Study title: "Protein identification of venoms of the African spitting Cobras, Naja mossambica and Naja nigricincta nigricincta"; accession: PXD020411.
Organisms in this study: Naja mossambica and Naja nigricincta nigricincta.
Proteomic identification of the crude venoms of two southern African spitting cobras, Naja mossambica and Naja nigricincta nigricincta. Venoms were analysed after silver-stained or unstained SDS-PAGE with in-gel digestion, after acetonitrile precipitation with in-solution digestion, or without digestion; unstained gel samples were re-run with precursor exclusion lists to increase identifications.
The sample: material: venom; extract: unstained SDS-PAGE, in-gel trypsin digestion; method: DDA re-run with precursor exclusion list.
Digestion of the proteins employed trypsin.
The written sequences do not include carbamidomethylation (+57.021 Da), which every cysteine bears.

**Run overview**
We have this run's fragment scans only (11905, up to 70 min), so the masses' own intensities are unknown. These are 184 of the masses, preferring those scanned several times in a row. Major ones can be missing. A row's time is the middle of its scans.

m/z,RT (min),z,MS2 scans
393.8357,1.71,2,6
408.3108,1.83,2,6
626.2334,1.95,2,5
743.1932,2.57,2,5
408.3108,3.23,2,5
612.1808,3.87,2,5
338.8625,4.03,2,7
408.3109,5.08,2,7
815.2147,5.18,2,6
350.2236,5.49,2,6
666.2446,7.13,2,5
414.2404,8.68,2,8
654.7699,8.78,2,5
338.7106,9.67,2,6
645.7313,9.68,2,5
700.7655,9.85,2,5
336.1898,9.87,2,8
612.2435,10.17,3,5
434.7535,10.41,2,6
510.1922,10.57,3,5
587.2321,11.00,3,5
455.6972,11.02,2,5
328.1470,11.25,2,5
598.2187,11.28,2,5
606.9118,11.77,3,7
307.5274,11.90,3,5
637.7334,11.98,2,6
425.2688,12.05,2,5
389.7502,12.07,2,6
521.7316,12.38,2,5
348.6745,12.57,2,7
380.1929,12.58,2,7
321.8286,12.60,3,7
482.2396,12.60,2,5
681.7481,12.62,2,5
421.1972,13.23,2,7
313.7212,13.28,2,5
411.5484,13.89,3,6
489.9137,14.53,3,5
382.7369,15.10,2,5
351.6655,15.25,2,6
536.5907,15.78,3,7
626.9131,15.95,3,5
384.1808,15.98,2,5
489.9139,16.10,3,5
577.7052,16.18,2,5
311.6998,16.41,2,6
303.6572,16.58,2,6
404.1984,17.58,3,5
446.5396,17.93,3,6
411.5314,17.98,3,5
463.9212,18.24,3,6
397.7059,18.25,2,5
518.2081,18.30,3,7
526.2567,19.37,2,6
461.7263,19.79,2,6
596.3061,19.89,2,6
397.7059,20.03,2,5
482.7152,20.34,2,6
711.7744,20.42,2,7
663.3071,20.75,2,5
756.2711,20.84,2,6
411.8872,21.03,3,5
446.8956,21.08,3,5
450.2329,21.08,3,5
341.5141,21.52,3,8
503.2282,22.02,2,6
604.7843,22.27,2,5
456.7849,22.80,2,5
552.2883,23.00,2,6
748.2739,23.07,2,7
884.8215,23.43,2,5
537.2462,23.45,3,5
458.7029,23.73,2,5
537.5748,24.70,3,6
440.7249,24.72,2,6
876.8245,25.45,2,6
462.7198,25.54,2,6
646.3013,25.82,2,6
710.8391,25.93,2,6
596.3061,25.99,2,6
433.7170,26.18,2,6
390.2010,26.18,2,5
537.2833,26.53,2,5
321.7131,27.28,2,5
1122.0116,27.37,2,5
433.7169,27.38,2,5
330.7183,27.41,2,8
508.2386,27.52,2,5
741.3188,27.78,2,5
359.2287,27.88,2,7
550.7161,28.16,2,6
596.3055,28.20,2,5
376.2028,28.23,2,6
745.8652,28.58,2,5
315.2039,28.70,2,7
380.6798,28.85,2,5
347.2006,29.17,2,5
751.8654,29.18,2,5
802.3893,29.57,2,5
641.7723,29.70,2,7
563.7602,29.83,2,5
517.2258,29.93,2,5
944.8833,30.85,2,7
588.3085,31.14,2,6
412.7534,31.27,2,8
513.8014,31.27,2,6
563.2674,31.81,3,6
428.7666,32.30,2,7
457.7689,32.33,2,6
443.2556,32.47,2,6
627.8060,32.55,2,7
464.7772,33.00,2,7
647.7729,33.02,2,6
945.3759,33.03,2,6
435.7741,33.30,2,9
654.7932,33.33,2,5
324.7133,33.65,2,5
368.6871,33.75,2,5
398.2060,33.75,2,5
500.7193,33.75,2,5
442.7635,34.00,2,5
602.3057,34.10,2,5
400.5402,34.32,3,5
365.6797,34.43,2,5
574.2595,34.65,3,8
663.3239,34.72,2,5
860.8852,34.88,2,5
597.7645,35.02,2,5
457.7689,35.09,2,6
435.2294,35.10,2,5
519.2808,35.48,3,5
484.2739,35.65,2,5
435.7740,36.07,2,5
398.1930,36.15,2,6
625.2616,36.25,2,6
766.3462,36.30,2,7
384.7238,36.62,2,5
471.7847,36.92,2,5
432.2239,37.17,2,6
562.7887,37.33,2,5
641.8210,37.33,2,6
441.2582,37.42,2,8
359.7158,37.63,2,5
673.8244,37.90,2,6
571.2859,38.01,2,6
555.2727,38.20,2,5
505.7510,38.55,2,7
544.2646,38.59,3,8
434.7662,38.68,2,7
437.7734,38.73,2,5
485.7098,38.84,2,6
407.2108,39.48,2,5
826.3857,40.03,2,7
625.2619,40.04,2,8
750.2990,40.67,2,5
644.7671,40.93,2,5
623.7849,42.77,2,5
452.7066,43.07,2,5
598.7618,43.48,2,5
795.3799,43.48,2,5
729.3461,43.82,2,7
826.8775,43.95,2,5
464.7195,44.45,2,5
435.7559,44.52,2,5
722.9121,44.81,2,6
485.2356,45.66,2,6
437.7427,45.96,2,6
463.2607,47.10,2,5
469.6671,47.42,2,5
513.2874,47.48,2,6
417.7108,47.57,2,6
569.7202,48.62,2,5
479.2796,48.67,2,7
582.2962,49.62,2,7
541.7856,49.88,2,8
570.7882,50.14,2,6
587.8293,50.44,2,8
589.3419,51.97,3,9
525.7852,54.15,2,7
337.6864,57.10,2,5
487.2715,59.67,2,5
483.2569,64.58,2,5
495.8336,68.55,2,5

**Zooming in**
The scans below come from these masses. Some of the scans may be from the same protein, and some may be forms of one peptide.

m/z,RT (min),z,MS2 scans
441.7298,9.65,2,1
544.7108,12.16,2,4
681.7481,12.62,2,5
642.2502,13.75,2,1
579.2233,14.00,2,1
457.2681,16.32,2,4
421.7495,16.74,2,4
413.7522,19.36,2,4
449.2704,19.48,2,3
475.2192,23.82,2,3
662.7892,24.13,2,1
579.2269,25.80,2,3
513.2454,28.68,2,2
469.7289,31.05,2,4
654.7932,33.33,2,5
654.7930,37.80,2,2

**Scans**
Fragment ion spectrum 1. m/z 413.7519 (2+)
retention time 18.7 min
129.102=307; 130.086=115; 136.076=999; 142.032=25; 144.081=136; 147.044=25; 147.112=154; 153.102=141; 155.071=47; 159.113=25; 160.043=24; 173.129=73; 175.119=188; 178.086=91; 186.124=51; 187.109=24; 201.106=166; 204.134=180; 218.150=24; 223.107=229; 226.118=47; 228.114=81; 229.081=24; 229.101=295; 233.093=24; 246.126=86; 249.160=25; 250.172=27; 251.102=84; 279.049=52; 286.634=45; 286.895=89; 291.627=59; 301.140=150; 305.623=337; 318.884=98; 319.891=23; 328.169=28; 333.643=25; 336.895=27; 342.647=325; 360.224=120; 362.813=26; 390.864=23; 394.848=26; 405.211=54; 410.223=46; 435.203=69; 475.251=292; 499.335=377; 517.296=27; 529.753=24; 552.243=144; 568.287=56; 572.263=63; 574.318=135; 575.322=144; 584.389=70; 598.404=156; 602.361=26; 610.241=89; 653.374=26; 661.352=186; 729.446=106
Top hit: PMVPVKR (confidence 90%)
From: Cytotoxin 1 (P01467, Naja mossambica)
Peak assignments: 175.119: y1; 499.335: y4; 250.172: y4(2+); 598.404: y5; 729.446: y6; 229.101: b2; 328.169: b3; 201.106: a2

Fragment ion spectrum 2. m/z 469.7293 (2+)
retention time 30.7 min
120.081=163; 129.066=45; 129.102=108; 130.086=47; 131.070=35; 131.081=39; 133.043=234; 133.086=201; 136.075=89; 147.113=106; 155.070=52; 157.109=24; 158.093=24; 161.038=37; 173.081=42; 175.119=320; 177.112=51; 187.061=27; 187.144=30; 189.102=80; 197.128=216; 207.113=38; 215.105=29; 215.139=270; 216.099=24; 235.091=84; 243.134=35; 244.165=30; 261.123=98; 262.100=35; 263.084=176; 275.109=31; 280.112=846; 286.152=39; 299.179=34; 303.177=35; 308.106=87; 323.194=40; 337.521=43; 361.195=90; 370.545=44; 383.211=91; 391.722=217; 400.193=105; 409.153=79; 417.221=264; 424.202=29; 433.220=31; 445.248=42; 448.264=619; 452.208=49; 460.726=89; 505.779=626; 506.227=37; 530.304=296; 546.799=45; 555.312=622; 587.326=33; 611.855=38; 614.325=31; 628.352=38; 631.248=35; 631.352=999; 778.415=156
Top hit: CFTLNQR (confidence 99%)
From: Uncharacterized protein (A0A8C6XJV4, Naja naja)
Peak assignments: 175.119: y1; 303.177: y2; 417.221: y3; 530.304: y4; 631.352: y5; 778.415: y6; 308.106: b2; 409.153: b3; 157.109: y1-H2O; 158.093: y1-NH3; 286.152: y2-NH3; 400.193: y3-NH3; 614.325: y5-NH3; 133.043: a1; 280.112: a2; 460.726: prec-H2O(2+); 187.144: internal-TL-CO; 197.128: internal-TL-H2O; 215.139: internal-TL; 120.081: F immonium

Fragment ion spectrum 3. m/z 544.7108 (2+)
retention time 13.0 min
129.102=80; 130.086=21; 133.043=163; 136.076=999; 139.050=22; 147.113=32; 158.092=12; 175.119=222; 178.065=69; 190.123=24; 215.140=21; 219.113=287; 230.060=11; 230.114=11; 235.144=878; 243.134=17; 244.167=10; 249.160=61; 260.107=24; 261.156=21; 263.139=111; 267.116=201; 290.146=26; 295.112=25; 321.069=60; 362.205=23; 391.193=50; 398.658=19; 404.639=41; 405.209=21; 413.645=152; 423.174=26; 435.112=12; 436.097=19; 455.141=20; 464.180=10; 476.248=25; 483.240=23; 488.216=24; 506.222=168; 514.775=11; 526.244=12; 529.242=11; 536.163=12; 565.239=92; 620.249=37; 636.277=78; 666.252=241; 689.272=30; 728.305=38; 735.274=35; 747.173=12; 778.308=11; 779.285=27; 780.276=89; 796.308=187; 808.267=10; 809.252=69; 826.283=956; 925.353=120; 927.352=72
Top hit: YVCCN(+0.98)TDR (confidence 99%)
From: a variant or close relative of Cytotoxin 1 (P01467, Naja mossambica)
Peak assignments: 175.119: y1; 290.146: y2; 391.193: y3; 506.222: y4; 666.252: y5; 826.283: y6; 413.645: y6(2+); 925.353: y7; 263.139: b2; 423.174: b3; 158.092: y1-NH3; 488.216: y4-H2O; 808.267: y6-H2O; 809.252: y6-NH3; 404.639: y6-H2O(2+); 235.144: a2; 260.107: internal-VC; 321.069: internal-CC; 436.097: internal-CCN(+0.98); 133.043: C(cam) immonium; 136.076: Y immonium

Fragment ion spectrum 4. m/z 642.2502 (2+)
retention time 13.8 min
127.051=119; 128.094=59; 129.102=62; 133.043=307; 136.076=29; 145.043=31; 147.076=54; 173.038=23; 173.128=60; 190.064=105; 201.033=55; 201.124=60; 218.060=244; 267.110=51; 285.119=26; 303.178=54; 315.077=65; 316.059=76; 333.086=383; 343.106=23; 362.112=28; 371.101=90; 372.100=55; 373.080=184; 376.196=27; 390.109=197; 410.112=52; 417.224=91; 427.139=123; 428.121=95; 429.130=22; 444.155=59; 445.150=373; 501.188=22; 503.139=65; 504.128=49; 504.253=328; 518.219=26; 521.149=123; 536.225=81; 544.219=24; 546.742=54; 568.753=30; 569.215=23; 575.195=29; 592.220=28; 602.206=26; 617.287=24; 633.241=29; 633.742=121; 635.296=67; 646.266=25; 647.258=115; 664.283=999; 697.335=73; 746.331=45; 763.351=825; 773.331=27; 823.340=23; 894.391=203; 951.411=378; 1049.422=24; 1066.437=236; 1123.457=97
Top hit: CGDGMVCSNRQ (confidence 99%)
From: Uncharacterized protein (A0A8C6XJV4, Naja naja)
Peak assignments: 147.076: y1; 303.178: y2; 417.224: y3; 504.253: y4; 664.283: y5; 763.351: y6; 894.391: y7; 951.411: y8; 1066.437: y9; 1123.457: y10; 218.060: b2; 333.086: b3; 390.109: b4; 521.149: b5; 569.215: b10(2+); 647.258: y5-NH3; 746.331: y6-NH3; 1049.422: y9-NH3; 315.077: b3-H2O; 372.100: b4-H2O; 503.139: b5-H2O; 602.206: b6-H2O; 133.043: a1; 190.064: a2; 362.112: a4; 633.241: prec-H2O(2+); 633.742: prec-NH3(2+)

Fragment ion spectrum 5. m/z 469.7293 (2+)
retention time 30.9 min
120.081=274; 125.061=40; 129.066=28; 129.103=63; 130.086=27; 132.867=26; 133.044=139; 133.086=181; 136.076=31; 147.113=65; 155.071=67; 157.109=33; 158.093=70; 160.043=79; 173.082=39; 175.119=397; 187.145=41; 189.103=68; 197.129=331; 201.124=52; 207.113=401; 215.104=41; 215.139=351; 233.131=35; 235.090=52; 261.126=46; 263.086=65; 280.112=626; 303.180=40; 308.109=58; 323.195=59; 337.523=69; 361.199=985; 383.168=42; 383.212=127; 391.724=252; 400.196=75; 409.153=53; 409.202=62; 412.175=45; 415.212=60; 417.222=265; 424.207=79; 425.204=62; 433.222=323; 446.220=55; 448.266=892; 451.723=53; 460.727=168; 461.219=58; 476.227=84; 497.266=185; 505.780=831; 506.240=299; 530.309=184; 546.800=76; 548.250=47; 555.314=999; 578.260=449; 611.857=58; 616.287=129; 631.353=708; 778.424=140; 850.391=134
Same precursor as scan 2 and at about the same time. Recurring here: that scan's b2, b3, y1, y2, y3, y4, y5 and y6.
Top hit: CFTLNQR (confidence 99%)
From: Uncharacterized protein (A0A8C6XJV4, Naja naja)
Peak assignments: 175.119: y1; 303.180: y2; 417.222: y3; 530.309: y4; 631.353: y5; 778.424: y6; 308.109: b2; 409.153: b3; 157.109: y1-H2O; 158.093: y1-NH3; 400.196: y3-NH3; 133.044: a1; 280.112: a2; 460.727: prec-H2O(2+); 461.219: prec-NH3(2+); 120.081: F immonium

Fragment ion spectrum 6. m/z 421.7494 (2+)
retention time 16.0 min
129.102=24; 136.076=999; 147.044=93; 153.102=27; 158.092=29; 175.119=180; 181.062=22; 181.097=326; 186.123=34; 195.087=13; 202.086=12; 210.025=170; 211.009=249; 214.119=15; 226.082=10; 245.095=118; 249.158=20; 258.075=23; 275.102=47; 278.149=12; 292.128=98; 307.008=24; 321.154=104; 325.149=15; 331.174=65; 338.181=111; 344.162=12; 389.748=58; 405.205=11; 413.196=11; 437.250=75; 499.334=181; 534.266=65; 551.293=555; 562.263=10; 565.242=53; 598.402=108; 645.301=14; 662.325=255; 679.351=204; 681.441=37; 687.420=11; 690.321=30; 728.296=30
Top hit: PM(+15.99)VPVKR (confidence 30%); or another sequence or form (confidence 70%)
From: Cytotoxin 1 (P01467, Naja mossambica), if the peptide is right
Peak assignments: 175.119: y1; 499.334: y4; 598.402: y5; 245.095: b2; 344.162: b3; 158.092: y1-NH3; 681.441: y6-CH4SO; 181.097: b2-CH4SO; 389.748: prec-CH4SO(2+)

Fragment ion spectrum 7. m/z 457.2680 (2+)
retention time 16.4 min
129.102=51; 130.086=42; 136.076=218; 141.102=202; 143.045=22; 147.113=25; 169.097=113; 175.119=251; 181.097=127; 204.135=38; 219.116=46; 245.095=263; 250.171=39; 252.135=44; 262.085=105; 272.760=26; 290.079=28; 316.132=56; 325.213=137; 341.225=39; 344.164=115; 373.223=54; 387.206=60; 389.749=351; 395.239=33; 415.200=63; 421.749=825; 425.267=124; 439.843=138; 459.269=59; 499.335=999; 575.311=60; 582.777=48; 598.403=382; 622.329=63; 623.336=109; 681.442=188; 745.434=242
Against scan 1, this peptide measures about 87.03 Da heavier. Recurring here: scan 1's y1, y4, y4(2+) and y5. Shifted by that mass: scan 1's b2 to 316.132 (b3 here), b3 to 415.200 (b4 here).
Top hit: APM(+15.99)VPVKR (confidence 99%)
From: Cytotoxin 1 (P01467, Naja mossambica)
Peak assignments: 175.119: y1; 499.335: y4; 250.171: y4(2+); 598.403: y5; 745.434: y6; 373.223: y6(2+); 421.749: y7(2+); 169.097: b2; 316.132: b3; 415.200: b4; 681.442: y6-CH4SO; 341.225: y6-CH4SO(2+); 389.749: y7-CH4SO(2+); 252.135: b3-CH4SO; 141.102: a2; 387.206: a4; 425.267: prec-CH4SO(2+); 245.095: internal-PM(+15.99); 344.164: internal-PM(+15.99)V

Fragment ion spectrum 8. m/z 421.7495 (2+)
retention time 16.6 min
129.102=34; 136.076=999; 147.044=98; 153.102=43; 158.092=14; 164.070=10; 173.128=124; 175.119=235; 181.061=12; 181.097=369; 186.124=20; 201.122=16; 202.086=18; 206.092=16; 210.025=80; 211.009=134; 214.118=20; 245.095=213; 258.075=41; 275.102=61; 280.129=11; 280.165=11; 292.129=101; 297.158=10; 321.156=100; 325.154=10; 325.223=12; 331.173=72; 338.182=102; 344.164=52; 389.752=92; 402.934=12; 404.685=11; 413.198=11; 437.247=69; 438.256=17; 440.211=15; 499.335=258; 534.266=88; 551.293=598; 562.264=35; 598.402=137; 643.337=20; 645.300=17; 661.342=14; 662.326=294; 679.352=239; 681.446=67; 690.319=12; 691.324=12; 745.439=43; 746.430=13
Against scan 1, the neutral mass is about 16.00 Da heavier. Shared peaks include that scan's y1, y4 and y5. Moved by the same mass: that scan's b2 to 245.095, b3 to 344.164, y6 to 745.439.
Top hit: PM(+15.99)VPVKR (confidence 95%)
From: Cytotoxin 1 (P01467, Naja mossambica)
Peak assignments: 175.119: y1; 499.335: y4; 598.402: y5; 745.439: y6; 245.095: b2; 344.164: b3; 158.092: y1-NH3; 181.097: b2-CH4SO; 280.165: b3-CH4SO; 389.752: prec-CH4SO(2+)

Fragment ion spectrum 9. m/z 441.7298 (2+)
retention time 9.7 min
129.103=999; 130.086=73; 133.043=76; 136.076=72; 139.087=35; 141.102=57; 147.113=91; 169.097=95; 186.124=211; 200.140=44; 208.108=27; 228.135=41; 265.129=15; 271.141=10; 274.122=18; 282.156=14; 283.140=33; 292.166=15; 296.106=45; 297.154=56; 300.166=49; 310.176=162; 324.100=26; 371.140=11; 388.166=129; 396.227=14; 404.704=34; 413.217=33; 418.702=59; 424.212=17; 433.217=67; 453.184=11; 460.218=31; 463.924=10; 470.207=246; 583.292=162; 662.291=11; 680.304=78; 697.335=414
Top hit: GKNLCYK (confidence 99%)
From: Cytotoxin 1 (P01467, Naja mossambica)
Peak assignments: 147.113: y1; 310.176: y2; 470.207: y3; 583.292: y4; 697.335: y5; 413.217: y6(2+); 186.124: b2; 300.166: b3; 129.103: y1-H2O; 130.086: y1-NH3; 292.166: y2-H2O; 453.184: y3-NH3; 680.304: y5-NH3; 404.704: y6-NH3(2+); 169.097: b2-NH3; 282.156: b3-H2O; 283.140: b3-NH3; 396.227: b4-NH3; 433.217: prec-NH3(2+); 200.140: internal-NL-CO; 228.135: internal-NL; 274.122: internal-LC; 296.106: internal-CY-CO; 324.100: internal-CY; 388.166: internal-NLC; 133.043: C(cam) immonium; 136.076: Y immonium

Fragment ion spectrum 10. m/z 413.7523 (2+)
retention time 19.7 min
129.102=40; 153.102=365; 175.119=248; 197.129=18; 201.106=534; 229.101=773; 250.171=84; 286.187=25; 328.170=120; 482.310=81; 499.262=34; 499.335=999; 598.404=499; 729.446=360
The same precursor as scan 1. The peaks in common include that scan's b2, b3, y1, y4, y4(2+), y5 and y6.
Top hit: PMVPVKR (confidence 98%)
From: Cytotoxin 1 (P01467, Naja mossambica)
Peak assignments: 175.119: y1; 499.335: y4; 250.171: y4(2+); 598.404: y5; 729.446: y6; 229.101: b2; 328.170: b3; 286.187: y2-NH3; 482.310: y4-NH3; 201.106: a2; 197.129: internal-VP

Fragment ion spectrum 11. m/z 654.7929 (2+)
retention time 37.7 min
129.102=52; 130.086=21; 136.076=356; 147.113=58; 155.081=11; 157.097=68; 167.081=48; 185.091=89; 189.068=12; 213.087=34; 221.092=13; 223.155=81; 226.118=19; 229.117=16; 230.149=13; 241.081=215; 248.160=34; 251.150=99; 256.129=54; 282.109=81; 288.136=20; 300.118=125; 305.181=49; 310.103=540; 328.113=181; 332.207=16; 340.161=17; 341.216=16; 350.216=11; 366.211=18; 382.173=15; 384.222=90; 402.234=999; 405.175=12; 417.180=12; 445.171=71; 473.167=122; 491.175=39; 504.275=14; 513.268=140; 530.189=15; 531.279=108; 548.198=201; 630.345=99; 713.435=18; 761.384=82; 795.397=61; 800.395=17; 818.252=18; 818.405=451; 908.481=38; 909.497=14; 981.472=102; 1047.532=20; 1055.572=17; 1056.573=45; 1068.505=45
Top hit: DPN(+0.98)YGMVEPGTK (confidence 99%)
From: Uncharacterized protein (A0A8C6XJV4, Naja naja)
Peak assignments: 147.113: y1; 248.160: y2; 305.181: y3; 402.234: y4; 531.279: y5; 630.345: y6; 761.384: y7; 818.405: y8; 981.472: y9; 213.087: b2; 328.113: b3; 491.175: b4; 548.198: b5; 129.102: y1-H2O; 130.086: y1-NH3; 230.149: y2-H2O; 384.222: y4-H2O; 513.268: y5-H2O; 800.395: y8-H2O; 310.103: b3-H2O; 473.167: b4-H2O; 530.189: b5-H2O; 185.091: a2; 300.118: a3; 155.081: internal-PG; 189.068: internal-GM; 221.092: internal-YG; 229.117: internal-VE; 256.129: internal-PGT; 288.136: internal-GMV; 417.180: internal-GMVE; 136.076: Y immonium

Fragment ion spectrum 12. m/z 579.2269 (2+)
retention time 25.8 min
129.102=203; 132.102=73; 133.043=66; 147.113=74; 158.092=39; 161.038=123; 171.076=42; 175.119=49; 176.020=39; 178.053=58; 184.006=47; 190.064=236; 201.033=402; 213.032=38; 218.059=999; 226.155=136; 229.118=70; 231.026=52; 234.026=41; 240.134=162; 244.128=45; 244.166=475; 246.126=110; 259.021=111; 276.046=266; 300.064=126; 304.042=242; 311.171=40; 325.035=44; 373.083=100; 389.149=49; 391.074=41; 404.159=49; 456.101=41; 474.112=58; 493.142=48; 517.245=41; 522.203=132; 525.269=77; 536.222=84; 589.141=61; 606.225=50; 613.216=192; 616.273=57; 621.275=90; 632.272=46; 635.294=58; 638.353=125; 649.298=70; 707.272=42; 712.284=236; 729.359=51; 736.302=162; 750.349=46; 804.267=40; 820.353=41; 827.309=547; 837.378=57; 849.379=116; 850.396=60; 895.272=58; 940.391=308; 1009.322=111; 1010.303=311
Top hit: CGDGMVCSNR at M+2 (confidence 55%); or another sequence or form (confidence 45%)
From: Uncharacterized protein (A0A8C6XJV4, Naja naja), if the peptide is right
Peak assignments: 175.119: y1; 536.222: y4; 635.294: y5; 218.059: b2; 158.092: y1-NH3; 133.043: a1; 190.064: a2

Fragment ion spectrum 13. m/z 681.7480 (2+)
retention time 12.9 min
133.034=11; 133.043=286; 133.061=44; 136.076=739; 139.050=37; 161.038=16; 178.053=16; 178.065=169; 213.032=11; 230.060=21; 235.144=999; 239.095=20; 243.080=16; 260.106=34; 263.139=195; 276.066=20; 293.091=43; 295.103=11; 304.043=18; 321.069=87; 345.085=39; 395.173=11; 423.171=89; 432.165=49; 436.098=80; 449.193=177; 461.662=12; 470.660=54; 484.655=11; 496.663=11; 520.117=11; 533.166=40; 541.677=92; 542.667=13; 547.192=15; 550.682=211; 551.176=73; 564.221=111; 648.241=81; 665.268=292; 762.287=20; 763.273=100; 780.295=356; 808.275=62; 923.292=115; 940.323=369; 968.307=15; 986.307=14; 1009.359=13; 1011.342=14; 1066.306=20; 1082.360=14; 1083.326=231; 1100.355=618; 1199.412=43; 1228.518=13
Relative to scan 3, the neutral mass is about 274.07 Da heavier. Shared peaks include that scan's b2 and b3. Moved by the same mass: scan 3's y1 to 449.193 (y3 here), y2 to 564.221 (y4 here), y3 to 665.268 (y5 here), y4 to 780.295 (y6 here), y5 to 940.323 (y7 here).
Top hit: YVCCN(+0.98)TDRCN (confidence 99%)
From: a variant or close relative of Cytotoxin 1 (P01467, Naja mossambica)
Peak assignments: 133.061: y1; 293.091: y2; 449.193: y3; 564.221: y4; 665.268: y5; 780.295: y6; 940.323: y7; 1100.355: y8; 550.682: y8(2+); 1199.412: y9; 263.139: b2; 423.171: b3; 276.066: y2-NH3; 432.165: y3-NH3; 547.192: y4-NH3; 648.241: y5-NH3; 762.287: y6-H2O; 763.273: y6-NH3; 923.292: y7-NH3; 461.662: y7-H2O(2+); 1083.326: y8-NH3; 541.677: y8-H2O(2+); 235.144: a2; 395.173: a3; 260.106: internal-VC; 321.069: internal-CC; 436.098: internal-CCN(+0.98); 133.043: C(cam) immonium; 136.076: Y immonium

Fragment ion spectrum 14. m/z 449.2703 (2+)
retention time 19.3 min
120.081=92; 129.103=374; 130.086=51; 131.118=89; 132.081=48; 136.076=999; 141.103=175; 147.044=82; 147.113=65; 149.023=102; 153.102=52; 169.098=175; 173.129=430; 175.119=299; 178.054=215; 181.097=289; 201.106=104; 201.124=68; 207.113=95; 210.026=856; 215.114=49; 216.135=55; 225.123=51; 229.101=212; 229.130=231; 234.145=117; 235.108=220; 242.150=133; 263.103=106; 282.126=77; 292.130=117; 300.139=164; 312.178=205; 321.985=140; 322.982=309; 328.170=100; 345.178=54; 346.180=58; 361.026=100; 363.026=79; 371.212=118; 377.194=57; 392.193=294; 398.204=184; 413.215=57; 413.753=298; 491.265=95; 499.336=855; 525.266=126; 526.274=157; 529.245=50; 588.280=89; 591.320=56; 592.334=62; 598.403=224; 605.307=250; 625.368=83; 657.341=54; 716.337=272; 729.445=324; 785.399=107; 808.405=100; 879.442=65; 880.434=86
Compared with scan 7, this peptide measures about 16.00 Da lighter. Shared peaks include scan 7's b2, y1, y4 and y5. Shifted by that mass, divided by the ion's charge: that scan's b3 to 300.139, y6 to 729.445, y7(2+) to 413.753.
Top hit: APMVPVKR (confidence 99%)
From: Cytotoxin 1 (P01467, Naja mossambica)
Peak assignments: 175.119: y1; 499.336: y4; 598.403: y5; 729.445: y6; 413.753: y7(2+); 169.098: b2; 300.139: b3; 282.126: b3-H2O; 141.103: a2; 328.170: internal-PMV

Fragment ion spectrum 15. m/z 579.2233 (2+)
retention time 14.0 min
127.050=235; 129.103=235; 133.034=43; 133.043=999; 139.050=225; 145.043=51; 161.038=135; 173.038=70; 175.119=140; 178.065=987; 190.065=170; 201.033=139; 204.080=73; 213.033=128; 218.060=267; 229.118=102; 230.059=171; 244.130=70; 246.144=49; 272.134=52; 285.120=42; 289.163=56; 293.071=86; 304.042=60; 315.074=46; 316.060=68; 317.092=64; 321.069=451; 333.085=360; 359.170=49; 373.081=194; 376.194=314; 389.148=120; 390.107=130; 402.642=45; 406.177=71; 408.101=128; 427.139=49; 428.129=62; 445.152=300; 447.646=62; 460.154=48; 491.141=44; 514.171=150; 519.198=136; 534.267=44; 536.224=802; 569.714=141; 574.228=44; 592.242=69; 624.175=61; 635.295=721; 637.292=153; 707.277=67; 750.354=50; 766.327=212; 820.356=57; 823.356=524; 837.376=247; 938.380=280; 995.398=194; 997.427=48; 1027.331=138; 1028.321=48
Top hit: CGDGMVCSNR at M+2 (confidence 99%)
From: Uncharacterized protein (A0A8C6XJV4, Naja naja)
Peak assignments: 175.119: y1; 289.163: y2; 376.194: y3; 536.224: y4; 635.295: y5; 766.327: y6; 823.356: y7; 938.380: y8; 995.398: y9; 218.060: b2; 333.085: b3; 390.107: b4; 272.134: y2-NH3; 359.170: y3-NH3; 519.198: y4-NH3; 315.074: b3-H2O; 133.043: a1; 190.065: a2; 569.714: prec-NH3(2+)

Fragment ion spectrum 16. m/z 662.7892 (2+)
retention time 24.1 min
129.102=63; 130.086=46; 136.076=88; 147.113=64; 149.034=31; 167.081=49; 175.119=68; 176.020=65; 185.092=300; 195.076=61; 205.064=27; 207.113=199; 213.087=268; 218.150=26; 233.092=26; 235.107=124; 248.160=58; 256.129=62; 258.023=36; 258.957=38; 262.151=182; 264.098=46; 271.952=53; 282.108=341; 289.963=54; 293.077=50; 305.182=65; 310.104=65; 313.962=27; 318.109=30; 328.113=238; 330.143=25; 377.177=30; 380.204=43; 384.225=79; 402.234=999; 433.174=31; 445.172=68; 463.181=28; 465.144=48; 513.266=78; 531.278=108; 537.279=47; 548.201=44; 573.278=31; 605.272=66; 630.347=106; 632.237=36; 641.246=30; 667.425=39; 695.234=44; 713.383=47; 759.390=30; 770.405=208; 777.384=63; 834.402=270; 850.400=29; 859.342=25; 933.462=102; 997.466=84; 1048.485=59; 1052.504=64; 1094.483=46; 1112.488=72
Against scan 11, this peptide measures about 15.99 Da heavier. The peaks in common include that scan's b3, b5, y1, y2, y3, y4, y5 and y6. Shifted by that mass: that scan's y7 to 777.384, y8 to 834.402, y9 to 997.466.
Top hit: DPN(+0.98)YGM(+15.99)VEPGTK (confidence 99%)
From: Uncharacterized protein (A0A8C6XJV4, Naja naja)
Peak assignments: 147.113: y1; 248.160: y2; 305.182: y3; 402.234: y4; 531.278: y5; 630.347: y6; 777.384: y7; 834.402: y8; 997.466: y9; 1112.488: y10; 605.272: y11(2+); 213.087: b2; 328.113: b3; 548.201: b5; 695.234: b6; 129.102: y1-H2O; 130.086: y1-NH3; 384.225: y4-H2O; 513.266: y5-H2O; 713.383: y7-CH4SO; 770.405: y8-CH4SO; 933.462: y9-CH4SO; 1094.483: y10-H2O; 573.278: y11-CH4SO(2+); 195.076: b2-H2O; 310.104: b3-H2O; 859.342: b8-CH4SO; 185.092: a2; 205.064: internal-GM(+15.99); 256.129: internal-PGT; 433.174: internal-PN(+0.98)YG; 136.076: Y immonium

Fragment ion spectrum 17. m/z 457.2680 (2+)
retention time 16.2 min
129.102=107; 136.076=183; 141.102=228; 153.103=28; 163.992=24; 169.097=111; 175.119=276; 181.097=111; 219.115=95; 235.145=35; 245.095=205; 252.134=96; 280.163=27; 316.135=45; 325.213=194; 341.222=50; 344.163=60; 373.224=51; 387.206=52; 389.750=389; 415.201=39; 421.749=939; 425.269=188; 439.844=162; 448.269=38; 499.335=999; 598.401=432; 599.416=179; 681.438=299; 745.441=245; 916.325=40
Same precursor as scan 7 and at about the same time. The peaks in common include that scan's b3, b4, y1, y4, y5, y6, y6(2+) and y7(2+).
Top hit: APM(+15.99)VPVKR (confidence 99%)
From: Cytotoxin 1 (P01467, Naja mossambica)
Peak assignments: 175.119: y1; 499.335: y4; 598.401: y5; 745.441: y6; 373.224: y6(2+); 421.749: y7(2+); 169.097: b2; 316.135: b3; 415.201: b4; 681.438: y6-CH4SO; 341.222: y6-CH4SO(2+); 389.750: y7-CH4SO(2+); 252.134: b3-CH4SO; 141.102: a2; 387.206: a4; 425.269: prec-CH4SO(2+); 245.095: internal-PM(+15.99); 344.163: internal-PM(+15.99)V

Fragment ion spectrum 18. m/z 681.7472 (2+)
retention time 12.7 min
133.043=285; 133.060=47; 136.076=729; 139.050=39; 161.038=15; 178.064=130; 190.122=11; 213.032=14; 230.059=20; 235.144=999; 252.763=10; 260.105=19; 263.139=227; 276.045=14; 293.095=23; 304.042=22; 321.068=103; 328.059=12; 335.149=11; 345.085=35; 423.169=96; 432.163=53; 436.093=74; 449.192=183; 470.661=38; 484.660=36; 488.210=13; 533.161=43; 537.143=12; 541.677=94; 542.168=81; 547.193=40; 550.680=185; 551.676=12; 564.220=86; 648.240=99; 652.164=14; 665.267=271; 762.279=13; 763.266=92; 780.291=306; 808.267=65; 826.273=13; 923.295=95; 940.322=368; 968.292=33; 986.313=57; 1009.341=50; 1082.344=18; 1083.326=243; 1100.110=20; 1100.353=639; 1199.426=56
Same precursor as scan 13 and at about the same time. Shared peaks include that scan's y3, y4, y5, y6, y7, y8, y8(2+) and y9.
Top hit: YVCCN(+0.98)TDRCN (confidence 99%)
From: a variant or close relative of Cytotoxin 1 (P01467, Naja mossambica)
Peak assignments: 133.060: y1; 293.095: y2; 449.192: y3; 564.220: y4; 665.267: y5; 780.291: y6; 940.322: y7; 470.661: y7(2+); 1100.353: y8; 550.680: y8(2+); 1199.426: y9; 263.139: b2; 423.169: b3; 432.163: y3-NH3; 547.193: y4-NH3; 648.240: y5-NH3; 762.279: y6-H2O; 763.266: y6-NH3; 923.295: y7-NH3; 1082.344: y8-H2O; 1083.326: y8-NH3; 541.677: y8-H2O(2+); 542.168: y8-NH3(2+); 235.144: a2; 260.105: internal-VC; 321.068: internal-CC; 436.093: internal-CCN(+0.98); 488.210: internal-N(+0.98)TDR; 537.143: internal-CCN(+0.98)T; 133.043: C(cam) immonium; 136.076: Y immonium

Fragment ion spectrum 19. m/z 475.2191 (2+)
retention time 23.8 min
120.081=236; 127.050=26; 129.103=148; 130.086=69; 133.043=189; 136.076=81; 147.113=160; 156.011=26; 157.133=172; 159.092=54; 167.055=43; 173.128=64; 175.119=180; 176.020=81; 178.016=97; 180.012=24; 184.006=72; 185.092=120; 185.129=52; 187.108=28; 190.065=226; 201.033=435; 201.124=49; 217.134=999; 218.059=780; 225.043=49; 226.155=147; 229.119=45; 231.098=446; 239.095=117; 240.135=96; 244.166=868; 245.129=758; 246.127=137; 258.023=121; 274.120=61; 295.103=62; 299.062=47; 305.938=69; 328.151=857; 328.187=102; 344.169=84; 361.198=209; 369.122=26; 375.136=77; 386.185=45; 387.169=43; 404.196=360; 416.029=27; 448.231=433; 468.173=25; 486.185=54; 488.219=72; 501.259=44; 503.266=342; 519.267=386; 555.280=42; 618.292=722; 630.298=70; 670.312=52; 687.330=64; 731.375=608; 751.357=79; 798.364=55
Top hit: GCIDVCPK at M+1 (confidence 99%)
From: Cytotoxin 1 (P01467, Naja mossambica)
Peak assignments: 147.113: y1; 244.166: y2; 404.196: y3; 503.266: y4; 618.292: y5; 731.375: y6; 218.059: b2; 129.103: y1-H2O; 130.086: y1-NH3; 226.155: y2-H2O; 386.185: y3-H2O; 387.169: y3-NH3; 190.065: a2; 328.187: internal-IDV; 375.136: internal-DVC; 488.219: internal-CIDV; 133.043: C(cam) immonium

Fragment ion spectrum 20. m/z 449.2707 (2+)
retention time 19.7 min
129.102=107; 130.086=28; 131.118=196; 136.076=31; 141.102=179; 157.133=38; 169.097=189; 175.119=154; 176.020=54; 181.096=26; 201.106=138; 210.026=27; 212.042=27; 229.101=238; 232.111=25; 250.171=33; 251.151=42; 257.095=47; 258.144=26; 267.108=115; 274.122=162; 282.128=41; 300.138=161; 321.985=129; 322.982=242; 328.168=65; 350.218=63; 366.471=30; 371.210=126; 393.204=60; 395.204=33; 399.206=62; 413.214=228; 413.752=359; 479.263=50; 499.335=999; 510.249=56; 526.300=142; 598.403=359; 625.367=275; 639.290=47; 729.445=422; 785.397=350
Same precursor as scan 14 and at about the same time. The peaks in common include scan 14's b2, b3, y1, y4, y5, y6 and y7(2+).
Top hit: APMVPVKR (confidence 99%)
From: Cytotoxin 1 (P01467, Naja mossambica)
Peak assignments: 175.119: y1; 499.335: y4; 250.171: y4(2+); 598.403: y5; 729.445: y6; 413.752: y7(2+); 169.097: b2; 300.138: b3; 399.206: b4; 282.128: b3-H2O; 141.102: a2; 371.210: a4; 201.106: internal-PM-CO; 229.101: internal-PM; 328.168: internal-PMV

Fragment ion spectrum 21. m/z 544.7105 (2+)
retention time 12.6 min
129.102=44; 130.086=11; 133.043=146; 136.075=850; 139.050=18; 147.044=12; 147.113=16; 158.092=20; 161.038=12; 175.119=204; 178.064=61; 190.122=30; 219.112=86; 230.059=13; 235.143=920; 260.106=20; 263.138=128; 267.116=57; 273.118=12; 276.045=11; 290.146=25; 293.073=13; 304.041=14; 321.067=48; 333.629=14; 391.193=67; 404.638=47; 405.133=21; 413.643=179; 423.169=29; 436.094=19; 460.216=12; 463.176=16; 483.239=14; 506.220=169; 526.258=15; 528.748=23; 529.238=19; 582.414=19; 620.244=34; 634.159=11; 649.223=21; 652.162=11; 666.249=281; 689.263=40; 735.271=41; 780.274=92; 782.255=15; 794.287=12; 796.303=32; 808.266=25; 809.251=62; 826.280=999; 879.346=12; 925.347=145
The same precursor as scan 3 and at about the same time. The peaks in common include that scan's y1, y2, y3, y4, y5, y6, y6(2+) and y7.
Top hit: YVCCN(+0.98)TDR (confidence 99%)
From: a variant or close relative of Cytotoxin 1 (P01467, Naja mossambica)
Peak assignments: 175.119: y1; 290.146: y2; 391.193: y3; 506.220: y4; 666.249: y5; 333.629: y5(2+); 826.280: y6; 413.643: y6(2+); 925.347: y7; 463.176: y7(2+); 263.138: b2; 423.169: b3; 158.092: y1-NH3; 273.118: y2-NH3; 649.223: y5-NH3; 808.266: y6-H2O; 809.251: y6-NH3; 404.638: y6-H2O(2+); 405.133: y6-NH3(2+); 235.143: a2; 260.106: internal-VC; 293.073: internal-CC-CO; 321.067: internal-CC; 436.094: internal-CCN(+0.98); 133.043: C(cam) immonium; 136.075: Y immonium

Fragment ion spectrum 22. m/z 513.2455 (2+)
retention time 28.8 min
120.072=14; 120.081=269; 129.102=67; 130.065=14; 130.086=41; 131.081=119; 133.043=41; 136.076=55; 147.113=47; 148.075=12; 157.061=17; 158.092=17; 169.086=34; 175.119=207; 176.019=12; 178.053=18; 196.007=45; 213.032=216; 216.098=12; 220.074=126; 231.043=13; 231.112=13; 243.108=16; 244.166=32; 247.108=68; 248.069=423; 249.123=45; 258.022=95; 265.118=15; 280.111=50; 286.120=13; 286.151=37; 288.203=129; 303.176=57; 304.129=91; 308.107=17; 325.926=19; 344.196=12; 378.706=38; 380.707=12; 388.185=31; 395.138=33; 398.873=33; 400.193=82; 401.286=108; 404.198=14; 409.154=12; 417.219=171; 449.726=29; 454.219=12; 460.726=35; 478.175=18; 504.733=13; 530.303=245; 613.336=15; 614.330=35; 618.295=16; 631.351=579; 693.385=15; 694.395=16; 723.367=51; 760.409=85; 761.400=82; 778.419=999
Compared with scan 2, the neutral mass is about 87.03 Da heavier. Recurring here: that scan's y1, y2, y3, y4, y5 and y6. Shifted by that mass: that scan's b2 to 395.138 (b3 here).
Top hit: SCFTLNQR (confidence 99%)
From: Uncharacterized protein (A0A8C6XJV4, Naja naja)
Peak assignments: 175.119: y1; 303.176: y2; 417.219: y3; 530.303: y4; 631.351: y5; 778.419: y6; 248.069: b2; 395.138: b3; 158.092: y1-NH3; 286.151: y2-NH3; 400.193: y3-NH3; 613.336: y5-H2O; 614.330: y5-NH3; 760.409: y6-H2O; 380.707: y6-H2O(2+); 460.726: y7-H2O(2+); 478.175: b4-H2O; 220.074: a2; 504.733: prec-NH3(2+); 231.112: internal-FT-H2O; 243.108: internal-NQ; 249.123: internal-FT; 280.111: internal-CF-CO; 308.107: internal-CF; 409.154: internal-CFT; 120.081: F immonium; 133.043: C(cam) immonium

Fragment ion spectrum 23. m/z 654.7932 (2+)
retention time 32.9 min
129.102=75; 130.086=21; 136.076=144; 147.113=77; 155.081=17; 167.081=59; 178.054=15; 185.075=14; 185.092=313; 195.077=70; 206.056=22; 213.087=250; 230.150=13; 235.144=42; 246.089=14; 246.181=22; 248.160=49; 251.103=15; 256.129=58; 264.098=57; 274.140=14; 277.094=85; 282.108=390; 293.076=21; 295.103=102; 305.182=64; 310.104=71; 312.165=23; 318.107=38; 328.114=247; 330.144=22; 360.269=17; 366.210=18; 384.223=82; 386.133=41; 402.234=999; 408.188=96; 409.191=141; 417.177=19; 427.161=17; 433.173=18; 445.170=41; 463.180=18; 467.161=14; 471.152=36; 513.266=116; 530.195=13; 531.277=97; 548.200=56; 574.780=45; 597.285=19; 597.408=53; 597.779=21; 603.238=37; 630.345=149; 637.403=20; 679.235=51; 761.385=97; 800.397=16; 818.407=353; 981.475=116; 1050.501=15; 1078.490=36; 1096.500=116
The same precursor as scan 11, but 5 min earlier. The peaks in common include that scan's y2, y3, y4, y5, y6, y7, y8 and y9.
Top hit: DPN(+0.98)YGMVEPGTK (confidence 99%)
From: Uncharacterized protein (A0A8C6XJV4, Naja naja)
Peak assignments: 147.113: y1; 248.160: y2; 305.182: y3; 402.234: y4; 531.277: y5; 630.345: y6; 761.385: y7; 818.407: y8; 981.475: y9; 1096.500: y10; 597.285: y11(2+); 213.087: b2; 328.114: b3; 548.200: b5; 679.235: b6; 129.102: y1-H2O; 130.086: y1-NH3; 230.150: y2-H2O; 384.223: y4-H2O; 513.266: y5-H2O; 800.397: y8-H2O; 1078.490: y10-H2O; 195.077: b2-H2O; 310.104: b3-H2O; 185.092: a2; 155.081: internal-PG; 256.129: internal-PGT; 417.177: internal-GMVE; 433.173: internal-PN(+0.98)YG; 467.161: internal-N(+0.98)YGM; 136.076: Y immonium

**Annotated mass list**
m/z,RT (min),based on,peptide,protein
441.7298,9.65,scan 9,GKNLCYK,Cytotoxin 1 (P01467)
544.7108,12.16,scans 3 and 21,YVCCN(+0.98)TDR,a variant or close relative of Cytotoxin 1 (P01467)
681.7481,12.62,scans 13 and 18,YVCCN(+0.98)TDRCN,a variant or close relative of Cytotoxin 1 (P01467)
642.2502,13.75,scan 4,CGDGMVCSNRQ,Uncharacterized protein (A0A8C6XJV4)
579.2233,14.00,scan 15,CGDGMVCSNR at M+2,Uncharacterized protein (A0A8C6XJV4)
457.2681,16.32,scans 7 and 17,APM(+15.99)VPVKR,Cytotoxin 1 (P01467)
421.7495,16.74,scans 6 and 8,PM(+15.99)VPVKR,Cytotoxin 1 (P01467)
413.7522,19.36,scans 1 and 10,PMVPVKR,Cytotoxin 1 (P01467)
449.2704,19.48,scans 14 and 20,APMVPVKR,Cytotoxin 1 (P01467)
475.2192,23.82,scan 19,GCIDVCPK at M+1,Cytotoxin 1 (P01467)
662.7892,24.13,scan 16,DPN(+0.98)YGM(+15.99)VEPGTK,Uncharacterized protein (A0A8C6XJV4)
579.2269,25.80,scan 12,CGDGMVCSNR at M+2 (uncertain),"Uncharacterized protein (A0A8C6XJV4), if the peptide is right"
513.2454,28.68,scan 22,SCFTLNQR,Uncharacterized protein (A0A8C6XJV4)
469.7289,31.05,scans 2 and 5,CFTLNQR,Uncharacterized protein (A0A8C6XJV4)
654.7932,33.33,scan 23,DPN(+0.98)YGMVEPGTK,Uncharacterized protein (A0A8C6XJV4)
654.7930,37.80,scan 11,DPN(+0.98)YGMVEPGTK,Uncharacterized protein (A0A8C6XJV4)

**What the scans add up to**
- Scans 1, 3, 7, 8, 9, 10, 13, 14, 17, 18, 19, 20 and 21: 6 peptides of Cytotoxin 1 (P01467, Naja mossambica) or of its close relatives. Scan 6 may belong here too.
- Scans 2, 4, 5, 11, 15, 16, 22 and 23: 5 peptides of Uncharacterized protein (A0A8C6XJV4, Naja naja). These scans cover residues 532-539 and 584-606 of its 614 residues. Scan 12 may belong here too.